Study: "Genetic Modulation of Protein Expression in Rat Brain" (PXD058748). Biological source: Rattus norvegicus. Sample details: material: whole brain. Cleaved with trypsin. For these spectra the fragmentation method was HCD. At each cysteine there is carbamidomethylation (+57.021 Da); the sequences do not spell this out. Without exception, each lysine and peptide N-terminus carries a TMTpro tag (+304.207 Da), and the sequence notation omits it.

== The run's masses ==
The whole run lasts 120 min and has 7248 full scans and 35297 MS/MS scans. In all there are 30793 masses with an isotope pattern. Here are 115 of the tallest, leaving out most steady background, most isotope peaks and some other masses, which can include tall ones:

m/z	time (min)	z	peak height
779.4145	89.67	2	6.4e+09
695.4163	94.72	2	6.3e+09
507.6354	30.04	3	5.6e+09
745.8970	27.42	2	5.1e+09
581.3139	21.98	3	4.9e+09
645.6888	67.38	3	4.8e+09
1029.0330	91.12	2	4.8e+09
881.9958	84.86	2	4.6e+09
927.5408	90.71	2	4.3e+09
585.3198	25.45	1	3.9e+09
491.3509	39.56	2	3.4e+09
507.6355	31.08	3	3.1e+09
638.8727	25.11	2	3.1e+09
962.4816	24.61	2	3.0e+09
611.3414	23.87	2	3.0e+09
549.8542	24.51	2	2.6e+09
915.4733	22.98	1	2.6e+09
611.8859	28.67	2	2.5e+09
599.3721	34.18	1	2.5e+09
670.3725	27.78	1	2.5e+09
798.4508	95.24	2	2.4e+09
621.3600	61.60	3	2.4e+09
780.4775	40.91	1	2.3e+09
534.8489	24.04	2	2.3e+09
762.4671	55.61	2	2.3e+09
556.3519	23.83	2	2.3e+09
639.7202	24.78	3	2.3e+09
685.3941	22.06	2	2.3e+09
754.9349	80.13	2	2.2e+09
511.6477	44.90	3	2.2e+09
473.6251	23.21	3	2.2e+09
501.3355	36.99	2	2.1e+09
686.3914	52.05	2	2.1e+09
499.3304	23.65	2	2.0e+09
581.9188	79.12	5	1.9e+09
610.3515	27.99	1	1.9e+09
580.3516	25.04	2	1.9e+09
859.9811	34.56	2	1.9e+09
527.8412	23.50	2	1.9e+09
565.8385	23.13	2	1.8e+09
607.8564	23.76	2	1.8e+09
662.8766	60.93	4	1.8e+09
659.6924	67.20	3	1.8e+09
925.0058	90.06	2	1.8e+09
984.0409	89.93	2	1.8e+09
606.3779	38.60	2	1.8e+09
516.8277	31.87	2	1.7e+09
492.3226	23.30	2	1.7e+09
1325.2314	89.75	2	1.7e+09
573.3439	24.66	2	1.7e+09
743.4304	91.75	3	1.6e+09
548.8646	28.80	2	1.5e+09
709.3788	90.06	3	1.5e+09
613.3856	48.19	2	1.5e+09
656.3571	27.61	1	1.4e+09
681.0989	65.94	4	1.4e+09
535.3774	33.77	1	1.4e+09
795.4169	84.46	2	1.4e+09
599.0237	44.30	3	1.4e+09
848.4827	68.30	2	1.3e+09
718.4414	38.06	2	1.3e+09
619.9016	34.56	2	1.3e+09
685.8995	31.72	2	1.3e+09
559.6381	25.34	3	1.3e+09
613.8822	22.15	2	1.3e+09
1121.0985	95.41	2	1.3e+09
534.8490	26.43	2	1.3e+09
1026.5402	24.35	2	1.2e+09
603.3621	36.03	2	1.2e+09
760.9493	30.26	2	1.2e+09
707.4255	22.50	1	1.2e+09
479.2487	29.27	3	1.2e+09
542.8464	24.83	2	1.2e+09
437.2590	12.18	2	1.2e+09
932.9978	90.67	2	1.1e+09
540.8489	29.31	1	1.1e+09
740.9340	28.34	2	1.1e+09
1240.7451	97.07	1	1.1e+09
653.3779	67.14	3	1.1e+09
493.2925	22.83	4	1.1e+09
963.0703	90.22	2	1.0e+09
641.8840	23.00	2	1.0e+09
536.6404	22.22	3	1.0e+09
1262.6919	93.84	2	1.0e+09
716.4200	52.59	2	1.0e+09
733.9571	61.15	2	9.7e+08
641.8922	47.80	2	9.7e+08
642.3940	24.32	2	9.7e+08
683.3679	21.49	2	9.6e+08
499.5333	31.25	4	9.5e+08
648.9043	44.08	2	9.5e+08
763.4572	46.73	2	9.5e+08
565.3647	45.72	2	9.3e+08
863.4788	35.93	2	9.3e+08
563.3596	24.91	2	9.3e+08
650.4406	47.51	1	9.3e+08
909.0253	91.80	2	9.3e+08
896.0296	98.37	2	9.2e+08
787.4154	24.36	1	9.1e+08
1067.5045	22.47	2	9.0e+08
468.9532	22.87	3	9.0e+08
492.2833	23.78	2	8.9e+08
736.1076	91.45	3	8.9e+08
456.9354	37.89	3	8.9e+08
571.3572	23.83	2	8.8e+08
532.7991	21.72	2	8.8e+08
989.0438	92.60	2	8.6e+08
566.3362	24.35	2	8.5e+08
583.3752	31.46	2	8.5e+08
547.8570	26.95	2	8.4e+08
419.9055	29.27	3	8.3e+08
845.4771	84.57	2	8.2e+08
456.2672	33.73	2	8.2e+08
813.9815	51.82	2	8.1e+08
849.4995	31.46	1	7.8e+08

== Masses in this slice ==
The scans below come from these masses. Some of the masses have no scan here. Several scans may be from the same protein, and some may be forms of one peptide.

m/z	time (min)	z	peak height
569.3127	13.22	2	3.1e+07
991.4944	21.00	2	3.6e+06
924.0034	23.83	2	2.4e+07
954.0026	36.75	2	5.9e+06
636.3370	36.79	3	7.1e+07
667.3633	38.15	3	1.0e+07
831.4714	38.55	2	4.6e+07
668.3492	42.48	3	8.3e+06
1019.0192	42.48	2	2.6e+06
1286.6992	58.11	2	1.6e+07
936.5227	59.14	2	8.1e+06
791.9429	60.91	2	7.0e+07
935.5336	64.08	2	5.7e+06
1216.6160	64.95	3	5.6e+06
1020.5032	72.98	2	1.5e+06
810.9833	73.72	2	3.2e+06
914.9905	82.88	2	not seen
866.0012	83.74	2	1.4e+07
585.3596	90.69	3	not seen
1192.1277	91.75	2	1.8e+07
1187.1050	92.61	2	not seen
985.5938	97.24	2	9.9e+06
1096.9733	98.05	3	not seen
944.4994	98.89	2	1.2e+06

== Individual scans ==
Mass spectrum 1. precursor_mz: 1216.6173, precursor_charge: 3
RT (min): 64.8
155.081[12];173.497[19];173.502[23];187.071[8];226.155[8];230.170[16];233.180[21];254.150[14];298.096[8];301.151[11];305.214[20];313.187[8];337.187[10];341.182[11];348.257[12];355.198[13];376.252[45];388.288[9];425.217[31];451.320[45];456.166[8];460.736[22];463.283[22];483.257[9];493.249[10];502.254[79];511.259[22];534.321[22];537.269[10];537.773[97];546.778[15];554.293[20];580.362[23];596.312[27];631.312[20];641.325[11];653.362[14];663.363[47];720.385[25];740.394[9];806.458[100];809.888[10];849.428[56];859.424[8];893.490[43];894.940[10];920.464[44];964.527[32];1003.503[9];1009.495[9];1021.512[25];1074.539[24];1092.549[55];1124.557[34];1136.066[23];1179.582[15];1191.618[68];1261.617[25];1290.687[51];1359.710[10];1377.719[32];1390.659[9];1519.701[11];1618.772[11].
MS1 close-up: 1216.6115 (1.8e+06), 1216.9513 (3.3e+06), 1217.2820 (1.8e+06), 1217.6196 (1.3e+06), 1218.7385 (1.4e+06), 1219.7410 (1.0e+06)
Proposed peptide: ASAEGEATAVVSPGVTQAVVEEHCASPEEK
How sure: very strong
Source protein: Microtubule-associated protein 1B (Map1b, P15205)
Assignments: y4 (806.46) | b10 (1191.62) | b6 (849.43) | b9 (1092.55) | b11 (1290.69) | b4 (663.36) | b1 (376.25) | y1 (451.32) | b7 (920.46) | y5 (893.49) | y7 (1124.56) | y6 (964.53) | b12 (1377.72) | y8 (1261.62) | b5 (720.39) | b8 (1021.51) | b9-H2O (1074.54) | y2 (580.36) | y18^2 (1136.07) | b2 (463.28) | b3 (534.32) | cleaved tag (305.21) | internal PGVTQA (554.29) | y8^2 (631.31) | y19^2 (1179.58) | internal PGV (254.15) | internal PGVT (355.20) | internal PG (155.08) | a1 (348.26) | internal VSPG (341.18) | y11 (1618.77) | internal TQA (301.15) | y10 (1519.70) | b12-H2O (1359.71) | y11^2 (809.89) | y13^2 (894.94) | y9 (1390.66) | y15^2 (1009.50) | b8-H2O (1003.50) | internal PGVTQ (483.26) | y12^2 (859.42) | internal EG (187.07) | internal HCAS (456.17) | internal HC (298.10)

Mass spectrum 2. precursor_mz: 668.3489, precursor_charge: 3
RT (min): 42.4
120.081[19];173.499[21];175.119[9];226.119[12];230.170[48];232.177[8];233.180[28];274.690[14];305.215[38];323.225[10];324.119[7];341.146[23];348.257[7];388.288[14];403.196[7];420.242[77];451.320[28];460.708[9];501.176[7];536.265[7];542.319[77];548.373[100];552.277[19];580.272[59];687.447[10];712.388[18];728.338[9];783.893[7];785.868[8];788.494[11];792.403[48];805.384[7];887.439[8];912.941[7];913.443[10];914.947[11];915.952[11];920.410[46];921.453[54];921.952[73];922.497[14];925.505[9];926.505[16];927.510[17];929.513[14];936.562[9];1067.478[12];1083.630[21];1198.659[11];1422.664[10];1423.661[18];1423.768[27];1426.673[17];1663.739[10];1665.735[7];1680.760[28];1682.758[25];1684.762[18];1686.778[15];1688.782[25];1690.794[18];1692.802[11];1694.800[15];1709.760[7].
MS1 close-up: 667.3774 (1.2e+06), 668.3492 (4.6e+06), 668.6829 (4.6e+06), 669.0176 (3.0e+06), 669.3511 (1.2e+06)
Proposed peptide: DCPQDFMTRPK
How sure: very strong
Source protein: DIS3-like exonuclease 2 (Dis3l2, A0A0G2K6W6)
Assignments: y2 (548.37) | y6^2 (542.32) | b1 (420.24) | b2 (580.27) | y10^2 (792.40) | b5 (920.41) | cleaved tag (305.22) | y1 (451.32) | y9 (1423.77) | internal PQD (341.15) | y6 (1083.63) | a2 (552.28) | immonium F (120.08) | y9^2 (712.39) | y2^2 (274.69) | internal PQ (226.12) | b6 (1067.48) | y4-NH3 (788.49) | y7 (1198.66) | y3-NH3 (687.45) | y5 (936.56) | b9^2 (728.34) | internal CPQD (501.18) | b4 (805.38) | internal FMTR (536.27) | y10-NH3^2 (783.89)

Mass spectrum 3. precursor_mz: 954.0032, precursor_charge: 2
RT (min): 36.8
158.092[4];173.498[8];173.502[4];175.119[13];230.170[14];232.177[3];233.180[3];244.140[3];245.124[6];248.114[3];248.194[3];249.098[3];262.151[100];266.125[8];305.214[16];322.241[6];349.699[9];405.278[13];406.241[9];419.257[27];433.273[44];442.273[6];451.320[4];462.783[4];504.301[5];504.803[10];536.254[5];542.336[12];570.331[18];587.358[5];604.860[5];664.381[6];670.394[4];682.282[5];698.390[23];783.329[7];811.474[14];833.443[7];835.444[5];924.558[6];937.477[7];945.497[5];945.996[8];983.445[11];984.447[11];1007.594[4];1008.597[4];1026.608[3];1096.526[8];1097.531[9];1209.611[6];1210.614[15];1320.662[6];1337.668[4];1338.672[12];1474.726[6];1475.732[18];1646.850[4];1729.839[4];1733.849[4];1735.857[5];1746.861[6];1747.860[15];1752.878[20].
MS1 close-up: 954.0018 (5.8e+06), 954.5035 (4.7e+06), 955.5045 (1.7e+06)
Proposed peptide: QHQLITVTMSSDSR
How sure: very strong
Source protein: Dihydrolipoamide acetyltransferase component of pyruvate dehydrogenase complex (Pdhx, A0ABK0LDD1)
Assignments: y2 (262.15) | b1 (433.27) | b3 (698.39) | b2 (570.33) | cleaved tag (305.21) | b4 (811.47) | y1 (175.12) | a1 (405.28) | a2 (542.34) | y9+i (984.45) | y9 (983.45) | y10+i (1097.53) | y10 (1096.53) | internal HQ (266.13) | precursor-NH3^2+i (946.00) | y7 (783.33) | b5 (924.56) | y2-NH3 (245.12) | y11 (1209.61) | y13 (1474.73) | precursor-NH3^2 (945.50) | y6 (682.28) | b6-H2O+i (1008.60) | y1-NH3 (158.09) | y12 (1337.67) | a3 (670.39) | b6-H2O (1007.59) | y2-H2O (244.14)

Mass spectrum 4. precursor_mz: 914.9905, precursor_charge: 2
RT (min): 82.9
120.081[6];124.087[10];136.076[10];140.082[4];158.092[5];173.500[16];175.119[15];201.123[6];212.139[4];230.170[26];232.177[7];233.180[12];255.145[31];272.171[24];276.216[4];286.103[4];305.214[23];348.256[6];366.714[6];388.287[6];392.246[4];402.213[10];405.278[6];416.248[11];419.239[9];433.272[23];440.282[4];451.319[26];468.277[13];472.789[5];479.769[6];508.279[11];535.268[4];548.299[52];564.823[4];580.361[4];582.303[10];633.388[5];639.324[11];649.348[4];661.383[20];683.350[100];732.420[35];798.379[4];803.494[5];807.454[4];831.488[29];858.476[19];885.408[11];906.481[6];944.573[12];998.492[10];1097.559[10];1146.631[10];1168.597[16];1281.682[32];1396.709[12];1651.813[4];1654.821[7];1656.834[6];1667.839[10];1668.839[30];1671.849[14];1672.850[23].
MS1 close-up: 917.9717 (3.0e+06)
Proposed peptide: QDIAVISDTYFPR
How sure: very strong
Source protein: Laminin subunit gamma-1 (Lamc1, F1MAA7)
Assignments: y5 (683.35) | b2 (548.30) | b4 (732.42) | y11 (1281.68) | y2-NH3 (255.15) | b5 (831.49) | y2 (272.17) | b1 (433.27) | cleaved tag (305.21) | b3 (661.38) | y10 (1168.60) | y1 (175.12) | b6 (944.57) | y12 (1396.71) | y7 (885.41) | immonium Y (136.08) | b8 (1146.63) | y9 (1097.56) | y8 (998.49) | y3-NH3 (402.21) | y4 (582.30) | y3 (419.24) | internal IS (201.12) | immonium F (120.08) | a1 (405.28) | precursor-NH3^2 (906.48) | y1-NH3 (158.09) | a5 (803.49) | a3 (633.39) | y6 (798.38)

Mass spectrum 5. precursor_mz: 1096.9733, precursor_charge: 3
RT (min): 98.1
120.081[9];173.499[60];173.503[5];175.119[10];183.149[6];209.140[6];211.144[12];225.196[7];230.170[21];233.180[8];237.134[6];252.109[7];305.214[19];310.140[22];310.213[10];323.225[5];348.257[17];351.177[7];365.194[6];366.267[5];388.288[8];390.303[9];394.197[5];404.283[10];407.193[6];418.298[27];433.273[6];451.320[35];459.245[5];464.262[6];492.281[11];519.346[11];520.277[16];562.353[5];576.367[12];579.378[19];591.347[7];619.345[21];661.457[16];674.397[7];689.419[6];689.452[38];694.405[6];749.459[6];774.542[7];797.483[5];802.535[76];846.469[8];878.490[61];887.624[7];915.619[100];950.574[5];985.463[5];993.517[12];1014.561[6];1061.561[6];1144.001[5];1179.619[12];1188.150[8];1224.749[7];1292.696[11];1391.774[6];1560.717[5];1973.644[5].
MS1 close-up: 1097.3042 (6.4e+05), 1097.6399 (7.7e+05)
Proposed peptide: LTGLLLPPDPIVINHVISVDPSDQK
How sure: very strong
Source protein: SWI/SNF related, matrix associated, actin dependent regulator of chromatin, subfamily d, member 3 (Smarcd3, A0A8I5ZQQ2)
Assignments: b6 (915.62) | b5 (802.54) | y5 (878.49) | b4 (689.45) | y1 (451.32) | b1 (418.30) | internal PPD (310.14) | internal PPDPIV (619.35) | cleaved tag (305.21) | y2 (579.38) | internal PPDPI (520.28) | a4 (661.46) | b3 (576.37) | internal LP (211.14) | y8 (1179.62) | y6 (993.52) | y9 (1292.70) | b2 (519.35) | internal PIV (310.21) | a1 (390.30) | internal PIVINH (674.40) | b9 (1224.75) | a5 (774.54) | internal NH (252.11) | internal NHV (351.18) | a6 (887.62) | internal PPDP (407.19) | internal INH (365.19) | y3 (694.41) | internal LP-CO (183.15) | internal HV (237.13) | internal HV-CO (209.14) | y10 (1391.77) | internal VINH (464.26) | y2-NH3 (562.35)

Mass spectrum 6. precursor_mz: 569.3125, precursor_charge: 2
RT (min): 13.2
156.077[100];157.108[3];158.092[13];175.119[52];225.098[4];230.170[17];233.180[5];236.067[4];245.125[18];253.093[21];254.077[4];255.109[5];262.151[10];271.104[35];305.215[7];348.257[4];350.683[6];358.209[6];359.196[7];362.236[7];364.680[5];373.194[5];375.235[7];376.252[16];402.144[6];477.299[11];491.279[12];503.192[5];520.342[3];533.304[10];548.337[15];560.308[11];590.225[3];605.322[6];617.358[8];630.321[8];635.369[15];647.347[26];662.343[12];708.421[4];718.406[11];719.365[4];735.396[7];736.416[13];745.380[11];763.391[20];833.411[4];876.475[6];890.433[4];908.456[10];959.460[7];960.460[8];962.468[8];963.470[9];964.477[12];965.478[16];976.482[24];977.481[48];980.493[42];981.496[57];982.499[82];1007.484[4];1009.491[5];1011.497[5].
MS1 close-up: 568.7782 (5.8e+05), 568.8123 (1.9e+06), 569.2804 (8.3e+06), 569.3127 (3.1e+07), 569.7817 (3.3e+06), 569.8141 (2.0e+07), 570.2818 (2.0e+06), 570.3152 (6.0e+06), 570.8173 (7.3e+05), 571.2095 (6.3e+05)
Proposed peptide: GENGTLSR
How sure: very strong
Source protein: Calcineurin B homologous protein 1 (Chp1, P61023)
Assignments: y1 (175.12) | y6 (647.35) | b5 (763.39) | y2-NH3 (245.13) | y1-NH3 (158.09) | b4 (662.34) | b2 (491.28) | b5-H2O (745.38) | precursor-H2O^2 (560.31) | y2 (262.15) | y5 (533.30) | y6-NH3 (630.32) | b1 (362.24) | y3 (375.24) | a5 (735.40) | cleaved tag (305.22) | y3-NH3 (358.21) | b6 (876.48) | b3 (605.32) | y1-H2O (157.11)

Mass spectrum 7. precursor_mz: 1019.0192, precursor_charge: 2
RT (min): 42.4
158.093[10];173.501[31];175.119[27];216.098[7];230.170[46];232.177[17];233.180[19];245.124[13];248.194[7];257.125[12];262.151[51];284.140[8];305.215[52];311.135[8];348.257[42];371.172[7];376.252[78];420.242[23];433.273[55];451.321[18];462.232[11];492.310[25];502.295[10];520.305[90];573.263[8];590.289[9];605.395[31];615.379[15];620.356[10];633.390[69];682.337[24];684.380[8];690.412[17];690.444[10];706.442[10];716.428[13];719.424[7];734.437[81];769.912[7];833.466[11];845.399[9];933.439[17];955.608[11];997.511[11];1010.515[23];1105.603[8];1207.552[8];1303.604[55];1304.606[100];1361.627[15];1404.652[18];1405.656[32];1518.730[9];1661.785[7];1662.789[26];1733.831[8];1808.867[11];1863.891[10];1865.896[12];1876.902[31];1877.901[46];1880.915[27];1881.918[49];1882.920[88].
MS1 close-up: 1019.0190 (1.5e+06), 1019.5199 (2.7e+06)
Proposed peptide: AGSITPWSSQQQAESR
How sure: very strong
Source protein: RIKEN cDNA B630019K06 gene (Fbxl17l1, A0ABK0LW38)
Assignments: b3 (520.31) | b5 (734.44) | b1 (376.25) | b4 (633.39) | y11 (1303.60) | b2 (433.27) | cleaved tag (305.22) | y2 (262.15) | a1 (348.26) | a4 (605.40) | y1 (175.12) | a3 (492.31) | precursor-NH3^2 (1010.52) | y12 (1404.65) | y8 (933.44) | b4-H2O (615.38) | y2-NH3 (245.12) | b5-H2O (716.43) | internal QQ (257.13) | y4 (462.23) | b3-H2O (502.30) | a5 (706.44) | y1-NH3 (158.09) | y5 (590.29) | y5-NH3 (573.26) | internal PW (284.14) | y15 (1661.79) | internal PWS (371.17) | internal SQ (216.10)

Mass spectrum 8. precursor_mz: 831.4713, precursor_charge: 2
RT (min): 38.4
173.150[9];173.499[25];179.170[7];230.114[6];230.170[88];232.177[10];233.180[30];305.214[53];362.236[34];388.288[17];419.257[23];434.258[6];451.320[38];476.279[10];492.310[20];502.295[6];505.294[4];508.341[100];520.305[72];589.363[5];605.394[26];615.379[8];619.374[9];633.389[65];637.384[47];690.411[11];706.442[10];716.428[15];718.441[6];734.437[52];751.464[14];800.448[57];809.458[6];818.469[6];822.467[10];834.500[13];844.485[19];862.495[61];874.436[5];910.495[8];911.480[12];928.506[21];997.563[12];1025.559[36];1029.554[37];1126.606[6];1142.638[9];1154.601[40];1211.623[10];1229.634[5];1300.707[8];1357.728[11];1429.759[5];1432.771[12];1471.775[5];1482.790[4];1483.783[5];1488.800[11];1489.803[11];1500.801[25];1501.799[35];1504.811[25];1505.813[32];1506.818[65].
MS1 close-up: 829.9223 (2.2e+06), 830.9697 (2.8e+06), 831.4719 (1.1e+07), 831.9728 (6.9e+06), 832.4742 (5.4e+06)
Proposed peptide: GGTLTQYEGK
How sure: very strong
Source protein: UTP--glucose-1-phosphate uridylyltransferase (Ugp2, A0A9K3Y8H8)
Assignments: y2 (508.34) | b3 (520.31) | b4 (633.39) | b6 (862.50) | y4 (800.45) | cleaved tag (305.21) | b5 (734.44) | y3 (637.38) | b8 (1154.60) | y1 (451.32) | y6 (1029.55) | b7 (1025.56) | b1 (362.24) | a4 (605.39) | b2 (419.26) | y5 (928.51) | a3 (492.31) | b6-H2O (844.49) | b5-H2O (716.43) | a6 (834.50) | y5-NH3 (911.48) | a7 (997.56) | b9 (1211.62) | precursor-H2O^2 (822.47) | a5 (706.44) | y7 (1142.64) | y3-H2O (619.37) | y9 (1300.71) | b4-H2O (615.38) | y5-H2O (910.50) | a8 (1126.61) | b3-H2O (502.30) | internal TQ (230.11)

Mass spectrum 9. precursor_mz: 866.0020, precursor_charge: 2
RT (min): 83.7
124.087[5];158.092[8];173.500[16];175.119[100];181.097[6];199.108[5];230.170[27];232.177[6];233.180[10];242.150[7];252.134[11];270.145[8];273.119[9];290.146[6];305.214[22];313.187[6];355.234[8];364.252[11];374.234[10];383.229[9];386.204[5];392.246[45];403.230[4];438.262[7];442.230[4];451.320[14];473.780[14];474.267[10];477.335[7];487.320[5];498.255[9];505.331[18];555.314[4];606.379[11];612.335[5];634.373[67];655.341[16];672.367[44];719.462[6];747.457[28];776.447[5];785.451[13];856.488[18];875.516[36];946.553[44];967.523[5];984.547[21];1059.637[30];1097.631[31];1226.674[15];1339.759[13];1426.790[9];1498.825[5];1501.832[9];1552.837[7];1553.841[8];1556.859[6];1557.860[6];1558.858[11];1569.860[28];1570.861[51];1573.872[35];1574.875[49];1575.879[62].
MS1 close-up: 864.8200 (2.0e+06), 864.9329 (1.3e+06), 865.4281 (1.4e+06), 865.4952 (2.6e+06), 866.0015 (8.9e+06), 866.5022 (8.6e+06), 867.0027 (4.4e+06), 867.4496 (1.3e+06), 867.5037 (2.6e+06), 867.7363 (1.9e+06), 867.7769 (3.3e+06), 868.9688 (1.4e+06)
Proposed peptide: SLEIQALPTALDR
How sure: very strong
Source protein: Chromodomain-helicase-DNA-binding protein 5 (Chd5, D3ZD32)
Assignments: y1 (175.12) | b3 (634.37) | b1 (392.25) | y6 (672.37) | b6 (946.55) | b5 (875.52) | y10 (1097.63) | b7 (1059.64) | b4 (747.46) | cleaved tag (305.21) | y9 (984.55) | y8 (856.49) | b2 (505.33) | y6-NH3 (655.34) | y11 (1226.67) | y12 (1339.76) | y7 (785.45) | a3 (606.38) | internal PTA-H2O (252.13) | a1 (364.25) | y4 (474.27) | internal ALPT (383.23) | internal PTALD (498.26) | y2-NH3 (273.12) | internal PTA (270.15) | y1-NH3 (158.09) | a2 (477.34) | internal IQ (242.15) | y2 (290.15) | a4 (719.46) | internal PT-H2O (181.10) | internal IQA (313.19) | y9-NH3 (967.52) | b2-H2O (487.32) | y3-NH3 (386.20) | internal PT (199.11) | y3 (403.23) | internal EIQA (442.23)

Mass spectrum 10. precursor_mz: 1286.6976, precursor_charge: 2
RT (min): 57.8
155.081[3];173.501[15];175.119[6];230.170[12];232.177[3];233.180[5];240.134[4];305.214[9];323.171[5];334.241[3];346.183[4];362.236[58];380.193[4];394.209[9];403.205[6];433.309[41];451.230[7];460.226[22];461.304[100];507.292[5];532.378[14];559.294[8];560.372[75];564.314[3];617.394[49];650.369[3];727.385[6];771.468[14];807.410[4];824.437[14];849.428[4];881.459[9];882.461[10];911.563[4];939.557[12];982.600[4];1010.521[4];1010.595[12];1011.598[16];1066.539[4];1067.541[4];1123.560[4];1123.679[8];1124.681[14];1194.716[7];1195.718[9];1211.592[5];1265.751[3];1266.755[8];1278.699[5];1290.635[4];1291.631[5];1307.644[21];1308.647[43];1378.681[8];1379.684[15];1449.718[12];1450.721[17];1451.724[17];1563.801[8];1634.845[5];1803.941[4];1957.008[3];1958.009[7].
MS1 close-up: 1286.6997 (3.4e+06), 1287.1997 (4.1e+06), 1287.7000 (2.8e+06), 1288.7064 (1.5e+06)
Proposed peptide: GVVGPGPAAIAAPSGGGAGPPAVGGGGGR
How sure: very strong
Source protein: Oxysterol-binding protein (Osbp, D4A9D8)
Assignments: b2 (461.30) | b3 (560.37) | b1 (362.24) | b4 (617.39) | a2 (433.31) | y6 (460.23) | y17 (1307.64) | y19+2i (1451.72) | y19+i (1450.72) | a3 (532.38) | y10 (824.44) | b6 (771.47) | b8 (939.56) | y19 (1449.72) | b9 (1010.60) | y11+i (882.46) | cleaved tag (305.21) | internal PGPAA (394.21) | y11 (881.46) | b11+i (1195.72) | b10 (1123.68) | y18 (1378.68) | y7 (559.29) | b11 (1194.72) | y5 (403.21) | y9 (727.39) | y1 (175.12) | internal PGPA (323.17) | internal PGPAAI (507.29) | y10-NH3 (807.41) | y14+i (1067.54) | y15 (1123.56) | y14 (1066.54) | y4 (346.18) | internal PAA (240.13) | a9 (982.60) | a8 (911.56) | internal GP (155.08) | a1 (334.24) | b12 (1265.75)

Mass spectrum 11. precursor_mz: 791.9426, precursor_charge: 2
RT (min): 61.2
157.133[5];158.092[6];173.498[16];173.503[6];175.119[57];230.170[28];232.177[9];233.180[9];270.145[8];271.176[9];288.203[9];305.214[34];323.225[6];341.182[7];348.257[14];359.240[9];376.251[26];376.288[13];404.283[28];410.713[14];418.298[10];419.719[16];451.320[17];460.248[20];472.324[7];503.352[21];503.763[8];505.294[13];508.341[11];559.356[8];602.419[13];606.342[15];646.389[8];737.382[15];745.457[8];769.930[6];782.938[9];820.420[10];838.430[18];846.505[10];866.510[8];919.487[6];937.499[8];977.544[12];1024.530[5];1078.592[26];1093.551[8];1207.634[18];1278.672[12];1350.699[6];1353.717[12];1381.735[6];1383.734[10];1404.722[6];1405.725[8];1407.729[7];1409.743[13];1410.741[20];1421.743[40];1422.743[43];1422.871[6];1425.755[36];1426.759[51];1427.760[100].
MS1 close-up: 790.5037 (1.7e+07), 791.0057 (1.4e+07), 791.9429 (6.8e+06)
Proposed peptide: AETMTVSSLAIR
How sure: very strong
Source protein: Band 4.1-like protein 1 (Epb41l1, Q9WTP0)
Assignments: y1 (175.12) | cleaved tag (305.21) | y10 (1078.59) | b1 (376.25) | y11 (1207.63) | b5 (838.43) | b4 (737.38) | b3 (606.34) | a1 (348.26) | b2 (505.29) | y9 (977.54) | y8 (846.51) | b5-H2O (820.42) | y2-NH3 (271.18) | y2 (288.20) | y3 (359.24) | precursor-H2O^2 (782.94) | b8-H2O (1093.55) | y6 (646.39) | y5 (559.36) | y7 (745.46) | b6 (937.50) | y4 (472.32) | b6-H2O (919.49) | y1-NH3 (158.09) | b7 (1024.53)

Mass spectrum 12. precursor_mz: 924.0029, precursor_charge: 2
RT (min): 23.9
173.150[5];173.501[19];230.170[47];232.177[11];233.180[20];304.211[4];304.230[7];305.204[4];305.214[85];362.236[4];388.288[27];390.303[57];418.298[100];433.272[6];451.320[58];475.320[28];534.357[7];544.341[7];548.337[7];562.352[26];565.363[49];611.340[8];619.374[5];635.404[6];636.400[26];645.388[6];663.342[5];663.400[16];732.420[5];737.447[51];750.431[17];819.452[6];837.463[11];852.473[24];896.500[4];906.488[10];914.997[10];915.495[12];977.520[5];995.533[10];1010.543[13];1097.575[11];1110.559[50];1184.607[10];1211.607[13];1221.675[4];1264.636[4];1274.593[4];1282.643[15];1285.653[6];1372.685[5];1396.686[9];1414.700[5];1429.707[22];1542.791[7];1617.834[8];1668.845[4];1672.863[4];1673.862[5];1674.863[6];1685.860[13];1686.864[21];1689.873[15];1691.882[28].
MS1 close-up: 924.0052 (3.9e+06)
Proposed peptide: IGSTSSSADTANK
How sure: very strong
Source protein: Dual E2 ubiquitin-conjugating enzyme/E3 ubiquitin-protein ligase BIRC6 (Birc6, A0A0G2JZ53)
Assignments: b1 (418.30) | cleaved tag (305.21) | y1 (451.32) | a1 (390.30) | y4 (737.45) | b9 (1110.56) | y2 (565.36) | b2 (475.32) | y3 (636.40) | b3 (562.35) | y5 (852.47) | y12 (1429.71) | b5 (750.43) | b4 (663.40) | b11 (1282.64) | b10 (1211.61) | y7 (1010.54) | precursor-NH3^2 (915.50) | b6 (837.46) | y8 (1097.58) | b7-H2O (906.49) | b8 (995.53) | precursor-H2O^2 (915.00) | y9 (1184.61) | b12 (1396.69) | y2-NH3 (548.34) | a3 (534.36) | b3-H2O (544.34) | a4 (635.40) | y10 (1285.65) | b4-H2O (645.39) | b6-H2O (819.45) | b8-H2O (977.52) | y11 (1372.69) | b5-H2O (732.42) | y3-NH3 (619.37) | b11-H2O (1264.64)

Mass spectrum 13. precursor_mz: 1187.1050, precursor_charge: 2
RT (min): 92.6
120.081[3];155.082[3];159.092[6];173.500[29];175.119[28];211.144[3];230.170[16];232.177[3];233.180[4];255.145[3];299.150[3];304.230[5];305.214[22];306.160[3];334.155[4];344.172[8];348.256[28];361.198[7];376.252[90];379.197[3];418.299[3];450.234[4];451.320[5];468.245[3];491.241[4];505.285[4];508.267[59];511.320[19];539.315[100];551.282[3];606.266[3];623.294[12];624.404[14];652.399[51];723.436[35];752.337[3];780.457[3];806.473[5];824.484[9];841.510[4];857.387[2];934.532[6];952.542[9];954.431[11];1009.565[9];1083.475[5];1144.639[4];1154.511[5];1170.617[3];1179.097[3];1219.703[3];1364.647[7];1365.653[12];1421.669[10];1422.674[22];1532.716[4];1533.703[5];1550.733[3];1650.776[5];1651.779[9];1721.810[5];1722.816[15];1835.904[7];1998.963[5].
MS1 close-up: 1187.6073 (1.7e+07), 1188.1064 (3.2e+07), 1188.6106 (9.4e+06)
Proposed peptide: AYIATQGPLAETTEDFWR
How sure: very strong
Source protein: protein-tyrosine-phosphatase (Ptprd, A0ABK0LD14)
Assignments: b2 (539.32) | b1 (376.25) | y3 (508.27) | b3 (652.40) | b4 (723.44) | a1 (348.26) | y1 (175.12) | cleaved tag (305.21) | a2 (511.32) | a3 (624.40) | y4 (623.29) | y7 (954.43) | y12 (1421.67) | y14+i (1651.78) | b6 (952.54) | b7 (1009.57) | b5 (824.48) | y2-NH3 (344.17) | y11 (1364.65) | y2 (361.20) | immonium W (159.09) | b6-H2O (934.53) | b5-H2O (806.47) | y9 (1154.51) | y8 (1083.48) | y14 (1650.78) | y15 (1721.81) | internal FW (334.16) | y3-NH3 (491.24) | b9 (1219.70) | internal FW-CO (306.16) | immonium F (120.08) | internal GP (155.08) | y5 (752.34) | y4-NH3 (606.27) | internal PL (211.14)

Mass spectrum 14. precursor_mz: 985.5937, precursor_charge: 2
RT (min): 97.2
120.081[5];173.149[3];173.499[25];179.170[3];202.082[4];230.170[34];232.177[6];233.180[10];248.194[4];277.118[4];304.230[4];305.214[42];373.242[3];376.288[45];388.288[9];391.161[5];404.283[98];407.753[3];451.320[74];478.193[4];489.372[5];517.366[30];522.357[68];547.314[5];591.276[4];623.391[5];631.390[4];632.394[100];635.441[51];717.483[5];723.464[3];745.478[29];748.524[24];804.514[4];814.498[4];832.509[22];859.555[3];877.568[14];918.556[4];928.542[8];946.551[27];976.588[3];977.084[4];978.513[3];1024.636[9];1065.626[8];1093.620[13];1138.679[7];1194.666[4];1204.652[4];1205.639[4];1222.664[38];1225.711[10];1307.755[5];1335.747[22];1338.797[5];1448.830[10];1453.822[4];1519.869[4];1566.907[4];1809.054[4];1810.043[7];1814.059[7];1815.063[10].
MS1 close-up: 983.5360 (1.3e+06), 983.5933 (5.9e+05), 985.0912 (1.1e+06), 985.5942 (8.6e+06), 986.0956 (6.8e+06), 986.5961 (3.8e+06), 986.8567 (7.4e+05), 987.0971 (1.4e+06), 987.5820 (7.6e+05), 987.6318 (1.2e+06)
Proposed peptide: VLDLSNFEILAK
How sure: very strong
Source protein: Dual E2 ubiquitin-conjugating enzyme/E3 ubiquitin-protein ligase BIRC6 (Birc6, A0A0G2JZ53)
Assignments: b3 (632.39) | b1 (404.28) | y1 (451.32) | y2 (522.36) | y3 (635.44) | a1 (376.29) | cleaved tag (305.21) | b8 (1222.66) | b2 (517.37) | b4 (745.48) | b6 (946.55) | y4 (748.52) | b9 (1335.75) | b5 (832.51) | y5 (877.57) | b7 (1093.62) | y8 (1225.71) | b10 (1448.83) | y6 (1024.64) | b6-H2O (928.54) | a7 (1065.63) | y7 (1138.68) | y9 (1338.80) | immonium F (120.08) | internal NFE (391.16) | a2 (489.37) | a9 (1307.76) | a4 (717.48) | y11 (1566.91) | precursor-NH3^2 (977.08) | b11 (1519.87) | internal SN (202.08) | internal FE (277.12) | y10 (1453.82) | a8 (1194.67) | b8-H2O (1204.65) | b5-H2O (814.50) | a6 (918.56) | internal SNFE (478.19) | b8-NH3 (1205.64) | a5 (804.51) | y5-H2O (859.56) | precursor-H2O^2 (976.59)

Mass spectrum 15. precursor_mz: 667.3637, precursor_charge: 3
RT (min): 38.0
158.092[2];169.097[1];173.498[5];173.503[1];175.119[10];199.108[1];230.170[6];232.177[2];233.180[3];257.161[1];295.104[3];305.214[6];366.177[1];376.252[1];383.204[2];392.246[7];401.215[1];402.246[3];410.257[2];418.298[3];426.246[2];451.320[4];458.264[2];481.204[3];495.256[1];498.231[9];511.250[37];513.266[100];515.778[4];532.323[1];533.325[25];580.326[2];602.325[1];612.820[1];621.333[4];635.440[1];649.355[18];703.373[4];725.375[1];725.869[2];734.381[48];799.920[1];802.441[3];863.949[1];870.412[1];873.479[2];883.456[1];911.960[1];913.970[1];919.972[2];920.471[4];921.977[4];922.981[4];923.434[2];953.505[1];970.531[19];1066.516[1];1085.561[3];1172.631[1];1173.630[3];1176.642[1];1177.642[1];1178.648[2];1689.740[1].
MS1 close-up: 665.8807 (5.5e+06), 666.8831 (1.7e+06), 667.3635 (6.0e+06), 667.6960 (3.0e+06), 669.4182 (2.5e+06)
Proposed peptide: LDPERDPAVTAEQVR
How sure: very strong
Source protein: Mitogen-activated protein kinase kinase kinase 10 (Map3k10, D3ZG83)
Assignments: y13^2 (734.38) | b2 (533.33) | y9 (970.53) | b9^2 (649.36) | y1 (175.12) | internal DPER (498.23) | cleaved tag (305.21) | b6^2 (515.78) | y6 (703.37) | y11^2 (621.33) | y3 (402.25) | b1 (418.30) | y10 (1085.56) | y7 (802.44) | y13-NH3^2 (725.87) | internal PER (383.20) | y1-NH3 (158.09) | y8 (873.48) | b5^2 (458.26) | b12^2 (799.92) | y13-H2O^2 (725.38) | y5 (602.33) | y2-NH3 (257.16) | b13^2 (863.95) | y11-NH3^2 (612.82) | y9-NH3 (953.51) | internal PA (169.10)

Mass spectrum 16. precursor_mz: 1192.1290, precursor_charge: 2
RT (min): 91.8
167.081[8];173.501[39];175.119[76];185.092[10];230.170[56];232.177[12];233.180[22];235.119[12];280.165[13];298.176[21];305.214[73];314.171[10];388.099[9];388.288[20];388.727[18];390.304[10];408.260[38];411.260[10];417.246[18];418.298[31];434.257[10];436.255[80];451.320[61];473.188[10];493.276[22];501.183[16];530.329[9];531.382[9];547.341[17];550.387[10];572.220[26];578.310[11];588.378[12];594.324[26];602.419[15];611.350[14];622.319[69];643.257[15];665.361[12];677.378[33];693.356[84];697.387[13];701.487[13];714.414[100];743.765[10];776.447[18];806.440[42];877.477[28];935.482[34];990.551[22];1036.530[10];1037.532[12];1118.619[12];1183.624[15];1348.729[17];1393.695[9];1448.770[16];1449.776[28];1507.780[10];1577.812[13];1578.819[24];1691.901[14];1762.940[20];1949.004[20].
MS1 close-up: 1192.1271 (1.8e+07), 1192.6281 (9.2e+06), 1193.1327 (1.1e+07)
Proposed peptide: MGEAIETTQQLYPSLLER
How sure: very strong
Source protein: RAN binding protein 9 (Ranbp9, A0A8I5Y176)
Assignments: y6 (714.41) | b4 (693.36) | b1 (436.26) | y1 (175.12) | cleaved tag (305.21) | b3 (622.32) | b5 (806.44) | a1 (408.26) | b6 (935.48) | y12+i (1449.78) | y7 (877.48) | a3 (594.32) | y13+i (1578.82) | b2 (493.28) | internal PSL (298.18) | b15-H2O (1949.00) | y3 (417.25) | y12 (1448.77) | precursor-NH3^2 (1183.62) | y6-NH3 (697.39) | internal PSL-H2O (280.17) | y13 (1577.81) | y11-H2O^2 (665.36) | b7+i (1037.53) | y9 (1118.62) | b7 (1036.53) | internal EAI (314.17) | internal PSLL (411.26) | internal PS (185.09) | y4 (530.33) | b10 (1393.70) | internal PS-H2O (167.08)

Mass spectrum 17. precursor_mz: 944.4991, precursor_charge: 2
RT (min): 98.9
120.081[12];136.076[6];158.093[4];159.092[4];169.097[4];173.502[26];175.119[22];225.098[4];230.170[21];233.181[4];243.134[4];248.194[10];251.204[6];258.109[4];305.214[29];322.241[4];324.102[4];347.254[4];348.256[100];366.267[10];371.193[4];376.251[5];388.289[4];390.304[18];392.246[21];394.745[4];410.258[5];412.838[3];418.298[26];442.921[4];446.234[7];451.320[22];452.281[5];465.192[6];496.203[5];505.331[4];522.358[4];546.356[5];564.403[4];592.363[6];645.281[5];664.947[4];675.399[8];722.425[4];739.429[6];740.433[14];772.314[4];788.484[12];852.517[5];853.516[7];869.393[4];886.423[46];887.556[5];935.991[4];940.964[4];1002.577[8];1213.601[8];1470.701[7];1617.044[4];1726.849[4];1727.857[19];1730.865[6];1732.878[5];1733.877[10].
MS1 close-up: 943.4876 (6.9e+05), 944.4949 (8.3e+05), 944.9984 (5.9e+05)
Proposed peptide: LQELVDQLYCFR
How sure: very strong
Source protein: Tetratricopeptide repeat protein 5 (Ttc5, Q5BK48)
Assignments: y6 (886.42) | cleaved tag (305.21) | b1 (418.30) | y1 (175.12) | a1 (390.30) | immonium F (120.08) | b4 (788.48) | b6 (1002.58) | b3 (675.40) | y9 (1213.60) | y11 (1470.70) | y3-NH3 (465.19) | immonium Y (136.08) | b2 (546.36) | y4 (645.28) | b5 (887.56) | precursor-NH3^2 (935.99) | y6-NH3 (869.39) | y1-NH3 (158.09) | internal QEL (371.19)

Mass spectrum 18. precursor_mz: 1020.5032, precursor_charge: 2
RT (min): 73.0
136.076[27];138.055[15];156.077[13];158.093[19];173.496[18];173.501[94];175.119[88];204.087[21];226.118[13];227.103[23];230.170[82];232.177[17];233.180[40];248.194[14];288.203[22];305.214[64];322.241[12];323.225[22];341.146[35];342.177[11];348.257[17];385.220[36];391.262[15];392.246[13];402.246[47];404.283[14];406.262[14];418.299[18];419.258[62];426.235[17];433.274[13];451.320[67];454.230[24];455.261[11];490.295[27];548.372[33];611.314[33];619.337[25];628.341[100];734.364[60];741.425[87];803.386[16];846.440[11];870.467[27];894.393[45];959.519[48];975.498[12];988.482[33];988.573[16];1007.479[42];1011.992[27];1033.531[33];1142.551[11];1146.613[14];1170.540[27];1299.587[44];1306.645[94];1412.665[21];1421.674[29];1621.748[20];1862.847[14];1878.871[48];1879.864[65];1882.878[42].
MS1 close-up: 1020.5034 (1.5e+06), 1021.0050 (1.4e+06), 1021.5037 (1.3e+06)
Proposed peptide: NAEDCLYELPENIR
How sure: very strong
Source protein: Similar to human chromosome 9 open reading frame 78 (C3h9orf78, D3ZKZ0)
Assignments: y5 (628.34) | y10 (1306.65) | y1 (175.12) | y6 (741.43) | cleaved tag (305.21) | b1 (419.26) | b4 (734.36) | y3 (402.25) | b5 (894.39) | b8 (1299.59) | b6 (1007.48) | y3-NH3 (385.22) | internal PEN (341.15) | y8 (1033.53) | y5-NH3 (611.31) | y11 (1421.67) | y7 (870.47) | b2 (490.30) | b7 (1170.54) | precursor-NH3^2 (1011.99) | immonium Y (136.08) | b3 (619.34) | internal LPEN (454.23) | internal PE (227.10) | y2 (288.20) | b9 (1412.67) | y13 (1621.75) | y1-NH3 (158.09) | a1 (391.26) | y9 (1146.61) | a7 (1142.55)

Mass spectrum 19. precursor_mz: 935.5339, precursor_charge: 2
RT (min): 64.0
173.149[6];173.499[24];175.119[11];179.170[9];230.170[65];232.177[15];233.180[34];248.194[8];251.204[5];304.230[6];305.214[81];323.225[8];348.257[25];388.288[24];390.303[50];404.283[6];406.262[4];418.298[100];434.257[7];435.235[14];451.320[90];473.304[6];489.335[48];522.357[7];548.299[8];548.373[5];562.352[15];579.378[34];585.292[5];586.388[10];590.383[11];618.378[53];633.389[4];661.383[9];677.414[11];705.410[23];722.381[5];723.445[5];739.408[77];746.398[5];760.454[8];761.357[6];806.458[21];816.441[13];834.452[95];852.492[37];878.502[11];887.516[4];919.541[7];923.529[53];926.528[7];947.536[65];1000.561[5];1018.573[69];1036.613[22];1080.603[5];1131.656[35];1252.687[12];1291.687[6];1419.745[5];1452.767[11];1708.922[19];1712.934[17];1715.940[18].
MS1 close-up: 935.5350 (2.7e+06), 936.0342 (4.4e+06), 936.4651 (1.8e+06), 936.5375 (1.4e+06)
Proposed peptide: LAESEIALCQK
How sure: very strong
Source protein: Peptide chain release factor 1-like, mitochondrial (Mtrf1l, Q4V7E5)
Assignments: b1 (418.30) | b5 (834.45) | y1 (451.32) | cleaved tag (305.21) | y3 (739.41) | b7 (1018.57) | b6 (947.54) | y5 (923.53) | b3 (618.38) | a1 (390.30) | b2 (489.34) | y4 (852.49) | b8 (1131.66) | y2 (579.38) | b4 (705.41) | y6 (1036.61) | a5 (806.46) | y2-NH3 (562.35) | b5-H2O (816.44) | y8 (1252.69) | y10 (1452.77) | a4 (677.41) | a3 (590.38) | a6 (919.54) | precursor-H2O^2 (926.53) | b9 (1291.69) | y3-NH3 (722.38) | b10 (1419.75) | b7-H2O (1000.56)

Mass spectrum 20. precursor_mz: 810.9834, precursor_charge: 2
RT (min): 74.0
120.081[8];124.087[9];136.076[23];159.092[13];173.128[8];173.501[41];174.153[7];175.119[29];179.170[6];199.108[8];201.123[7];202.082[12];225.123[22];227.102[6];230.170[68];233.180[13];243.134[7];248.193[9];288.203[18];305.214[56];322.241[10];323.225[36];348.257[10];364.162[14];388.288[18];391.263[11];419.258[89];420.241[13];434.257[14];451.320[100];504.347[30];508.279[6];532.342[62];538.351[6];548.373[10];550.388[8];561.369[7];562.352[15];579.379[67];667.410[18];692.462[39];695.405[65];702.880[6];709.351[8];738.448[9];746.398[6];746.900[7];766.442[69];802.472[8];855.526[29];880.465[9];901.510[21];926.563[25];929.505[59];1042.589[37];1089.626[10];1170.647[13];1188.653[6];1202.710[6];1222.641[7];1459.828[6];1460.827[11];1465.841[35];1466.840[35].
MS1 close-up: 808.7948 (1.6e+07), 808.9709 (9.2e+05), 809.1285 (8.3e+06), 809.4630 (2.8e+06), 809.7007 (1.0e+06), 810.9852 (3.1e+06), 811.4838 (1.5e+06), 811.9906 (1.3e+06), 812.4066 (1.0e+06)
Proposed peptide: NLYAYIQK
How sure: very strong
Source protein: protein-tyrosine-phosphatase (Ptprd, A0ABK0LD14)
Assignments: y1 (451.32) | b1 (419.26) | b4 (766.44) | y2 (579.38) | b3 (695.41) | b2 (532.34) | b5 (929.51) | cleaved tag (305.21) | y3 (692.46) | b6 (1042.59) | a2 (504.35) | y4 (855.53) | y5 (926.56) | immonium Y (136.08) | a5 (901.51) | a3 (667.41) | y2-NH3 (562.35) | b7 (1170.65) | a1 (391.26) | y6 (1089.63) | a4 (738.45) | precursor-NH3^2 (802.47) | y2-H2O (561.37) | y7 (1202.71)

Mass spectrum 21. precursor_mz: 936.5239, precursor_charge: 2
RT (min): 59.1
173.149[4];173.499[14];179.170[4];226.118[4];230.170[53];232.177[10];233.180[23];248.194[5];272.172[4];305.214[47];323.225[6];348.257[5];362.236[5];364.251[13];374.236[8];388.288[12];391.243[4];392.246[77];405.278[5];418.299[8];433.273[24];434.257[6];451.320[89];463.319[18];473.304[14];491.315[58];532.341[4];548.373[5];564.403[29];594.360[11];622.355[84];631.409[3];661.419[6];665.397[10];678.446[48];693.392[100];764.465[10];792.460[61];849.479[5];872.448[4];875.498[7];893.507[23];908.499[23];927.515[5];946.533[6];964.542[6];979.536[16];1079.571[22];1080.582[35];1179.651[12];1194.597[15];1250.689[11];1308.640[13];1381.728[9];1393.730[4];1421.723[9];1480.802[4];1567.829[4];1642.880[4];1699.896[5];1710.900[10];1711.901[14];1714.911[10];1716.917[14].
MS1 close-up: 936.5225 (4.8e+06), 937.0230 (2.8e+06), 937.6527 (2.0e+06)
Proposed peptide: SVMAVTADDNLK
How sure: very strong
Source protein: 3',5'-cyclic-AMP phosphodiesterase 4B (Pde4b, P14646)
Assignments: b4 (693.39) | y1 (451.32) | b3 (622.36) | b1 (392.25) | b5 (792.46) | b2 (491.32) | y3 (678.45) | cleaved tag (305.21) | y7 (1080.58) | y2 (564.40) | y5 (908.50) | b6 (893.51) | b8 (1079.57) | a2 (463.32) | y6 (979.54) | b9 (1194.60) | b2-H2O (473.30) | b10 (1308.64) | a1 (364.25) | y8 (1179.65) | y9 (1250.69) | a3 (594.36) | a5 (764.47) | a4 (665.40) | y10 (1381.73) | b11 (1421.72) | b6-H2O (875.50) | b7 (964.54) | b7-H2O (946.53) | y3-NH3 (661.42) | precursor-H2O^2 (927.52) | a11 (1393.73) | y11 (1480.80)

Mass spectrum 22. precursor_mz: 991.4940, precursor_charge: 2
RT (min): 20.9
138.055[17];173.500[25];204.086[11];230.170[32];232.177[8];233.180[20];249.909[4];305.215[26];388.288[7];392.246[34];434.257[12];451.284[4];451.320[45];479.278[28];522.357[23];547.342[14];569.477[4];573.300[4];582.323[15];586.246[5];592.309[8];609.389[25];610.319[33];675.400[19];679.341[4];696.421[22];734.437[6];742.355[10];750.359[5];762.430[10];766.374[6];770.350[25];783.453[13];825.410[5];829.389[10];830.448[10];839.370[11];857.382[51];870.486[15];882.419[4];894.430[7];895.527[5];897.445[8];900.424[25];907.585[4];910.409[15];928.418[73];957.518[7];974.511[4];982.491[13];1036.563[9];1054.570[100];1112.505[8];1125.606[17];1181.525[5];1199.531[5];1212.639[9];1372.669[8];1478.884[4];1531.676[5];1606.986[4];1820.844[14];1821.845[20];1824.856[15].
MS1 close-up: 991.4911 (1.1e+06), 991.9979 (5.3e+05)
Proposed peptide: SSMCSAPSSSSSAK
How sure: very strong
Source protein: MTSS I-BAR domain containing 2 (Mtss2, D4A3S6)
Assignments: y8 (1054.57) | b6 (928.42) | b5 (857.38) | y1 (451.32) | b1 (392.25) | b3 (610.32) | b2 (479.28) | cleaved tag (305.22) | y3 (609.39) | a6 (900.42) | b4 (770.35) | y2 (522.36) | y4 (696.42) | y9 (1125.61) | a3 (582.32) | y6 (870.49) | b6-H2O (910.41) | precursor-H2O^2 (982.49) | y5 (783.45) | b5-H2O (839.37) | a4 (742.36) | a5 (829.39) | y10 (1212.64) | y8-H2O (1036.56) | b3-H2O (592.31) | y11 (1372.67) | b8 (1112.51) | y7 (957.52) | b13 (1531.68) | b9 (1199.53) | b9-H2O (1181.53) | a2 (451.28)

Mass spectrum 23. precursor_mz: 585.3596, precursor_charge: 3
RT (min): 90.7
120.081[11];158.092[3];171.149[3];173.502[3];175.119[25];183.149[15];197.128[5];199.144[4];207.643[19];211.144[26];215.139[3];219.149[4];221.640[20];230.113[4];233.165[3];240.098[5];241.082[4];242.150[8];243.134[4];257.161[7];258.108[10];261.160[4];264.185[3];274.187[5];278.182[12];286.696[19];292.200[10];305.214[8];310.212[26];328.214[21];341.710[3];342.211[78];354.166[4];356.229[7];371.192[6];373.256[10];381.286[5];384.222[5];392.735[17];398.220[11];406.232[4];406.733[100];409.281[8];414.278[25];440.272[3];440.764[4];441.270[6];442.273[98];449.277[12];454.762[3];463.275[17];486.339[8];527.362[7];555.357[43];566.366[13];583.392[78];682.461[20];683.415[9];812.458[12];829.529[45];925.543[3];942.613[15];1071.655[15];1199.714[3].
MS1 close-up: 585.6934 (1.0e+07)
Proposed peptide: HLQEIFVPLVVR
How sure: very strong
Source protein: Calcium dependent secretion activator 2 (Cadps2, A0A8I6GDI0)
Assignments: b4^2 (406.73) | b1 (442.27) | b3^2 (342.21) | y5 (583.39) | y7 (829.53) | b2 (555.36) | internal PL (211.14) | internal VPL (310.21) | y1 (175.12) | a1 (414.28) | y6 (682.46) | b1^2 (221.64) | b5^2 (463.28) | internal PL-CO (183.15) | y9 (1071.66) | y8 (942.61) | y5-NH3 (566.37) | b4 (812.46) | b2^2 (278.18) | immonium F (120.08) | b4-NH3^2 (398.22) | y3 (373.26) | y5^2 (292.20) | internal QE (258.11) | b3 (683.42) | y4 (486.34) | cleaved tag (305.21) | internal VPLV (409.28) | internal LQ (242.15) | a2 (527.36) | y3-NH3 (356.23) | y2-NH3 (257.16) | internal LQE (371.19) | internal QE-H2O (240.10) | internal VP (197.13) | y2 (274.19) | internal VV (199.14) | internal QE-CO (230.11) | internal EI (243.13) | internal IF (261.16) | internal IF-CO (233.17) | internal EI-CO (215.14) | y10 (1199.71) | y1-NH3 (158.09) | b5 (925.54) | internal VV-CO (171.15) | b5-NH3^2 (454.76)

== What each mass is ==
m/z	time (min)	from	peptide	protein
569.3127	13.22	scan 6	GENGTLSR	Chp1
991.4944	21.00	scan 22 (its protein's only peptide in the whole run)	SSMCSAPSSSSSAK	Mtss2 (rests on one peptide)
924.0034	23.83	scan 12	IGSTSSSADTANK	Birc6
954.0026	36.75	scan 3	QHQLITVTMSSDSR	Pdhx
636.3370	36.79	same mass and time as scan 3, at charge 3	QHQLITVTMSSDSR	Pdhx
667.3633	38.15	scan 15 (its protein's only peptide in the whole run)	LDPERDPAVTAEQVR	Map3k10 (rests on one peptide)
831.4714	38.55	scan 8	GGTLTQYEGK	Ugp2
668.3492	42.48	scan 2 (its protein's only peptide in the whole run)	DCPQDFMTRPK	Dis3l2 (rests on one peptide)
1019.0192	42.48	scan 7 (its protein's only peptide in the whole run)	AGSITPWSSQQQAESR	Fbxl17l1 (rests on one peptide)
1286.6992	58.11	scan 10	GVVGPGPAAIAAPSGGGAGPPAVGGGGGR	Osbp
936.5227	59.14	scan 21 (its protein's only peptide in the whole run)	SVMAVTADDNLK	Pde4b (rests on one peptide)
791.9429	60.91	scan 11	AETMTVSSLAIR	Epb41l1
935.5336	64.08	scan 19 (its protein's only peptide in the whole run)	LAESEIALCQK	Mtrf1l (rests on one peptide)
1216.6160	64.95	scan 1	ASAEGEATAVVSPGVTQAVVEEHCASPEEK	Map1b
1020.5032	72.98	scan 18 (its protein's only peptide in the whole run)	NAEDCLYELPENIR	C3h9orf78 (rests on one peptide)
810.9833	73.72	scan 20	NLYAYIQK	Ptprd
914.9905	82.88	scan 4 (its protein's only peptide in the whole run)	QDIAVISDTYFPR	Lamc1 (rests on one peptide)
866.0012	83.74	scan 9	SLEIQALPTALDR	Chd5
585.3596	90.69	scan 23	HLQEIFVPLVVR	Cadps2
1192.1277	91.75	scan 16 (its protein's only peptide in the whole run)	MGEAIETTQQLYPSLLER	Ranbp9 (rests on one peptide)
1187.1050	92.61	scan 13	AYIATQGPLAETTEDFWR	Ptprd
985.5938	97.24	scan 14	VLDLSNFEILAK	Birc6
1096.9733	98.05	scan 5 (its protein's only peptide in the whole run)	LTGLLLPPDPIVINHVISVDPSDQK	Smarcd3 (rests on one peptide)
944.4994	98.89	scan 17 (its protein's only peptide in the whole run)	LQELVDQLYCFR	Ttc5 (rests on one peptide)

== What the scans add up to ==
- Scans 12 and 14: 2 peptides of Dual E2 ubiquitin-conjugating enzyme/E3 ubiquitin-protein ligase BIRC6 (Birc6, A0A0G2JZ53). These scans cover residues 974-985 and 4037-4049 of its 4949 residues.
- Scans 13 and 20: 2 peptides of protein-tyrosine-phosphatase (Ptprd, A0ABK0LD14). These scans cover residues 1641-1648 and 1730-1747 of its 1929 residues.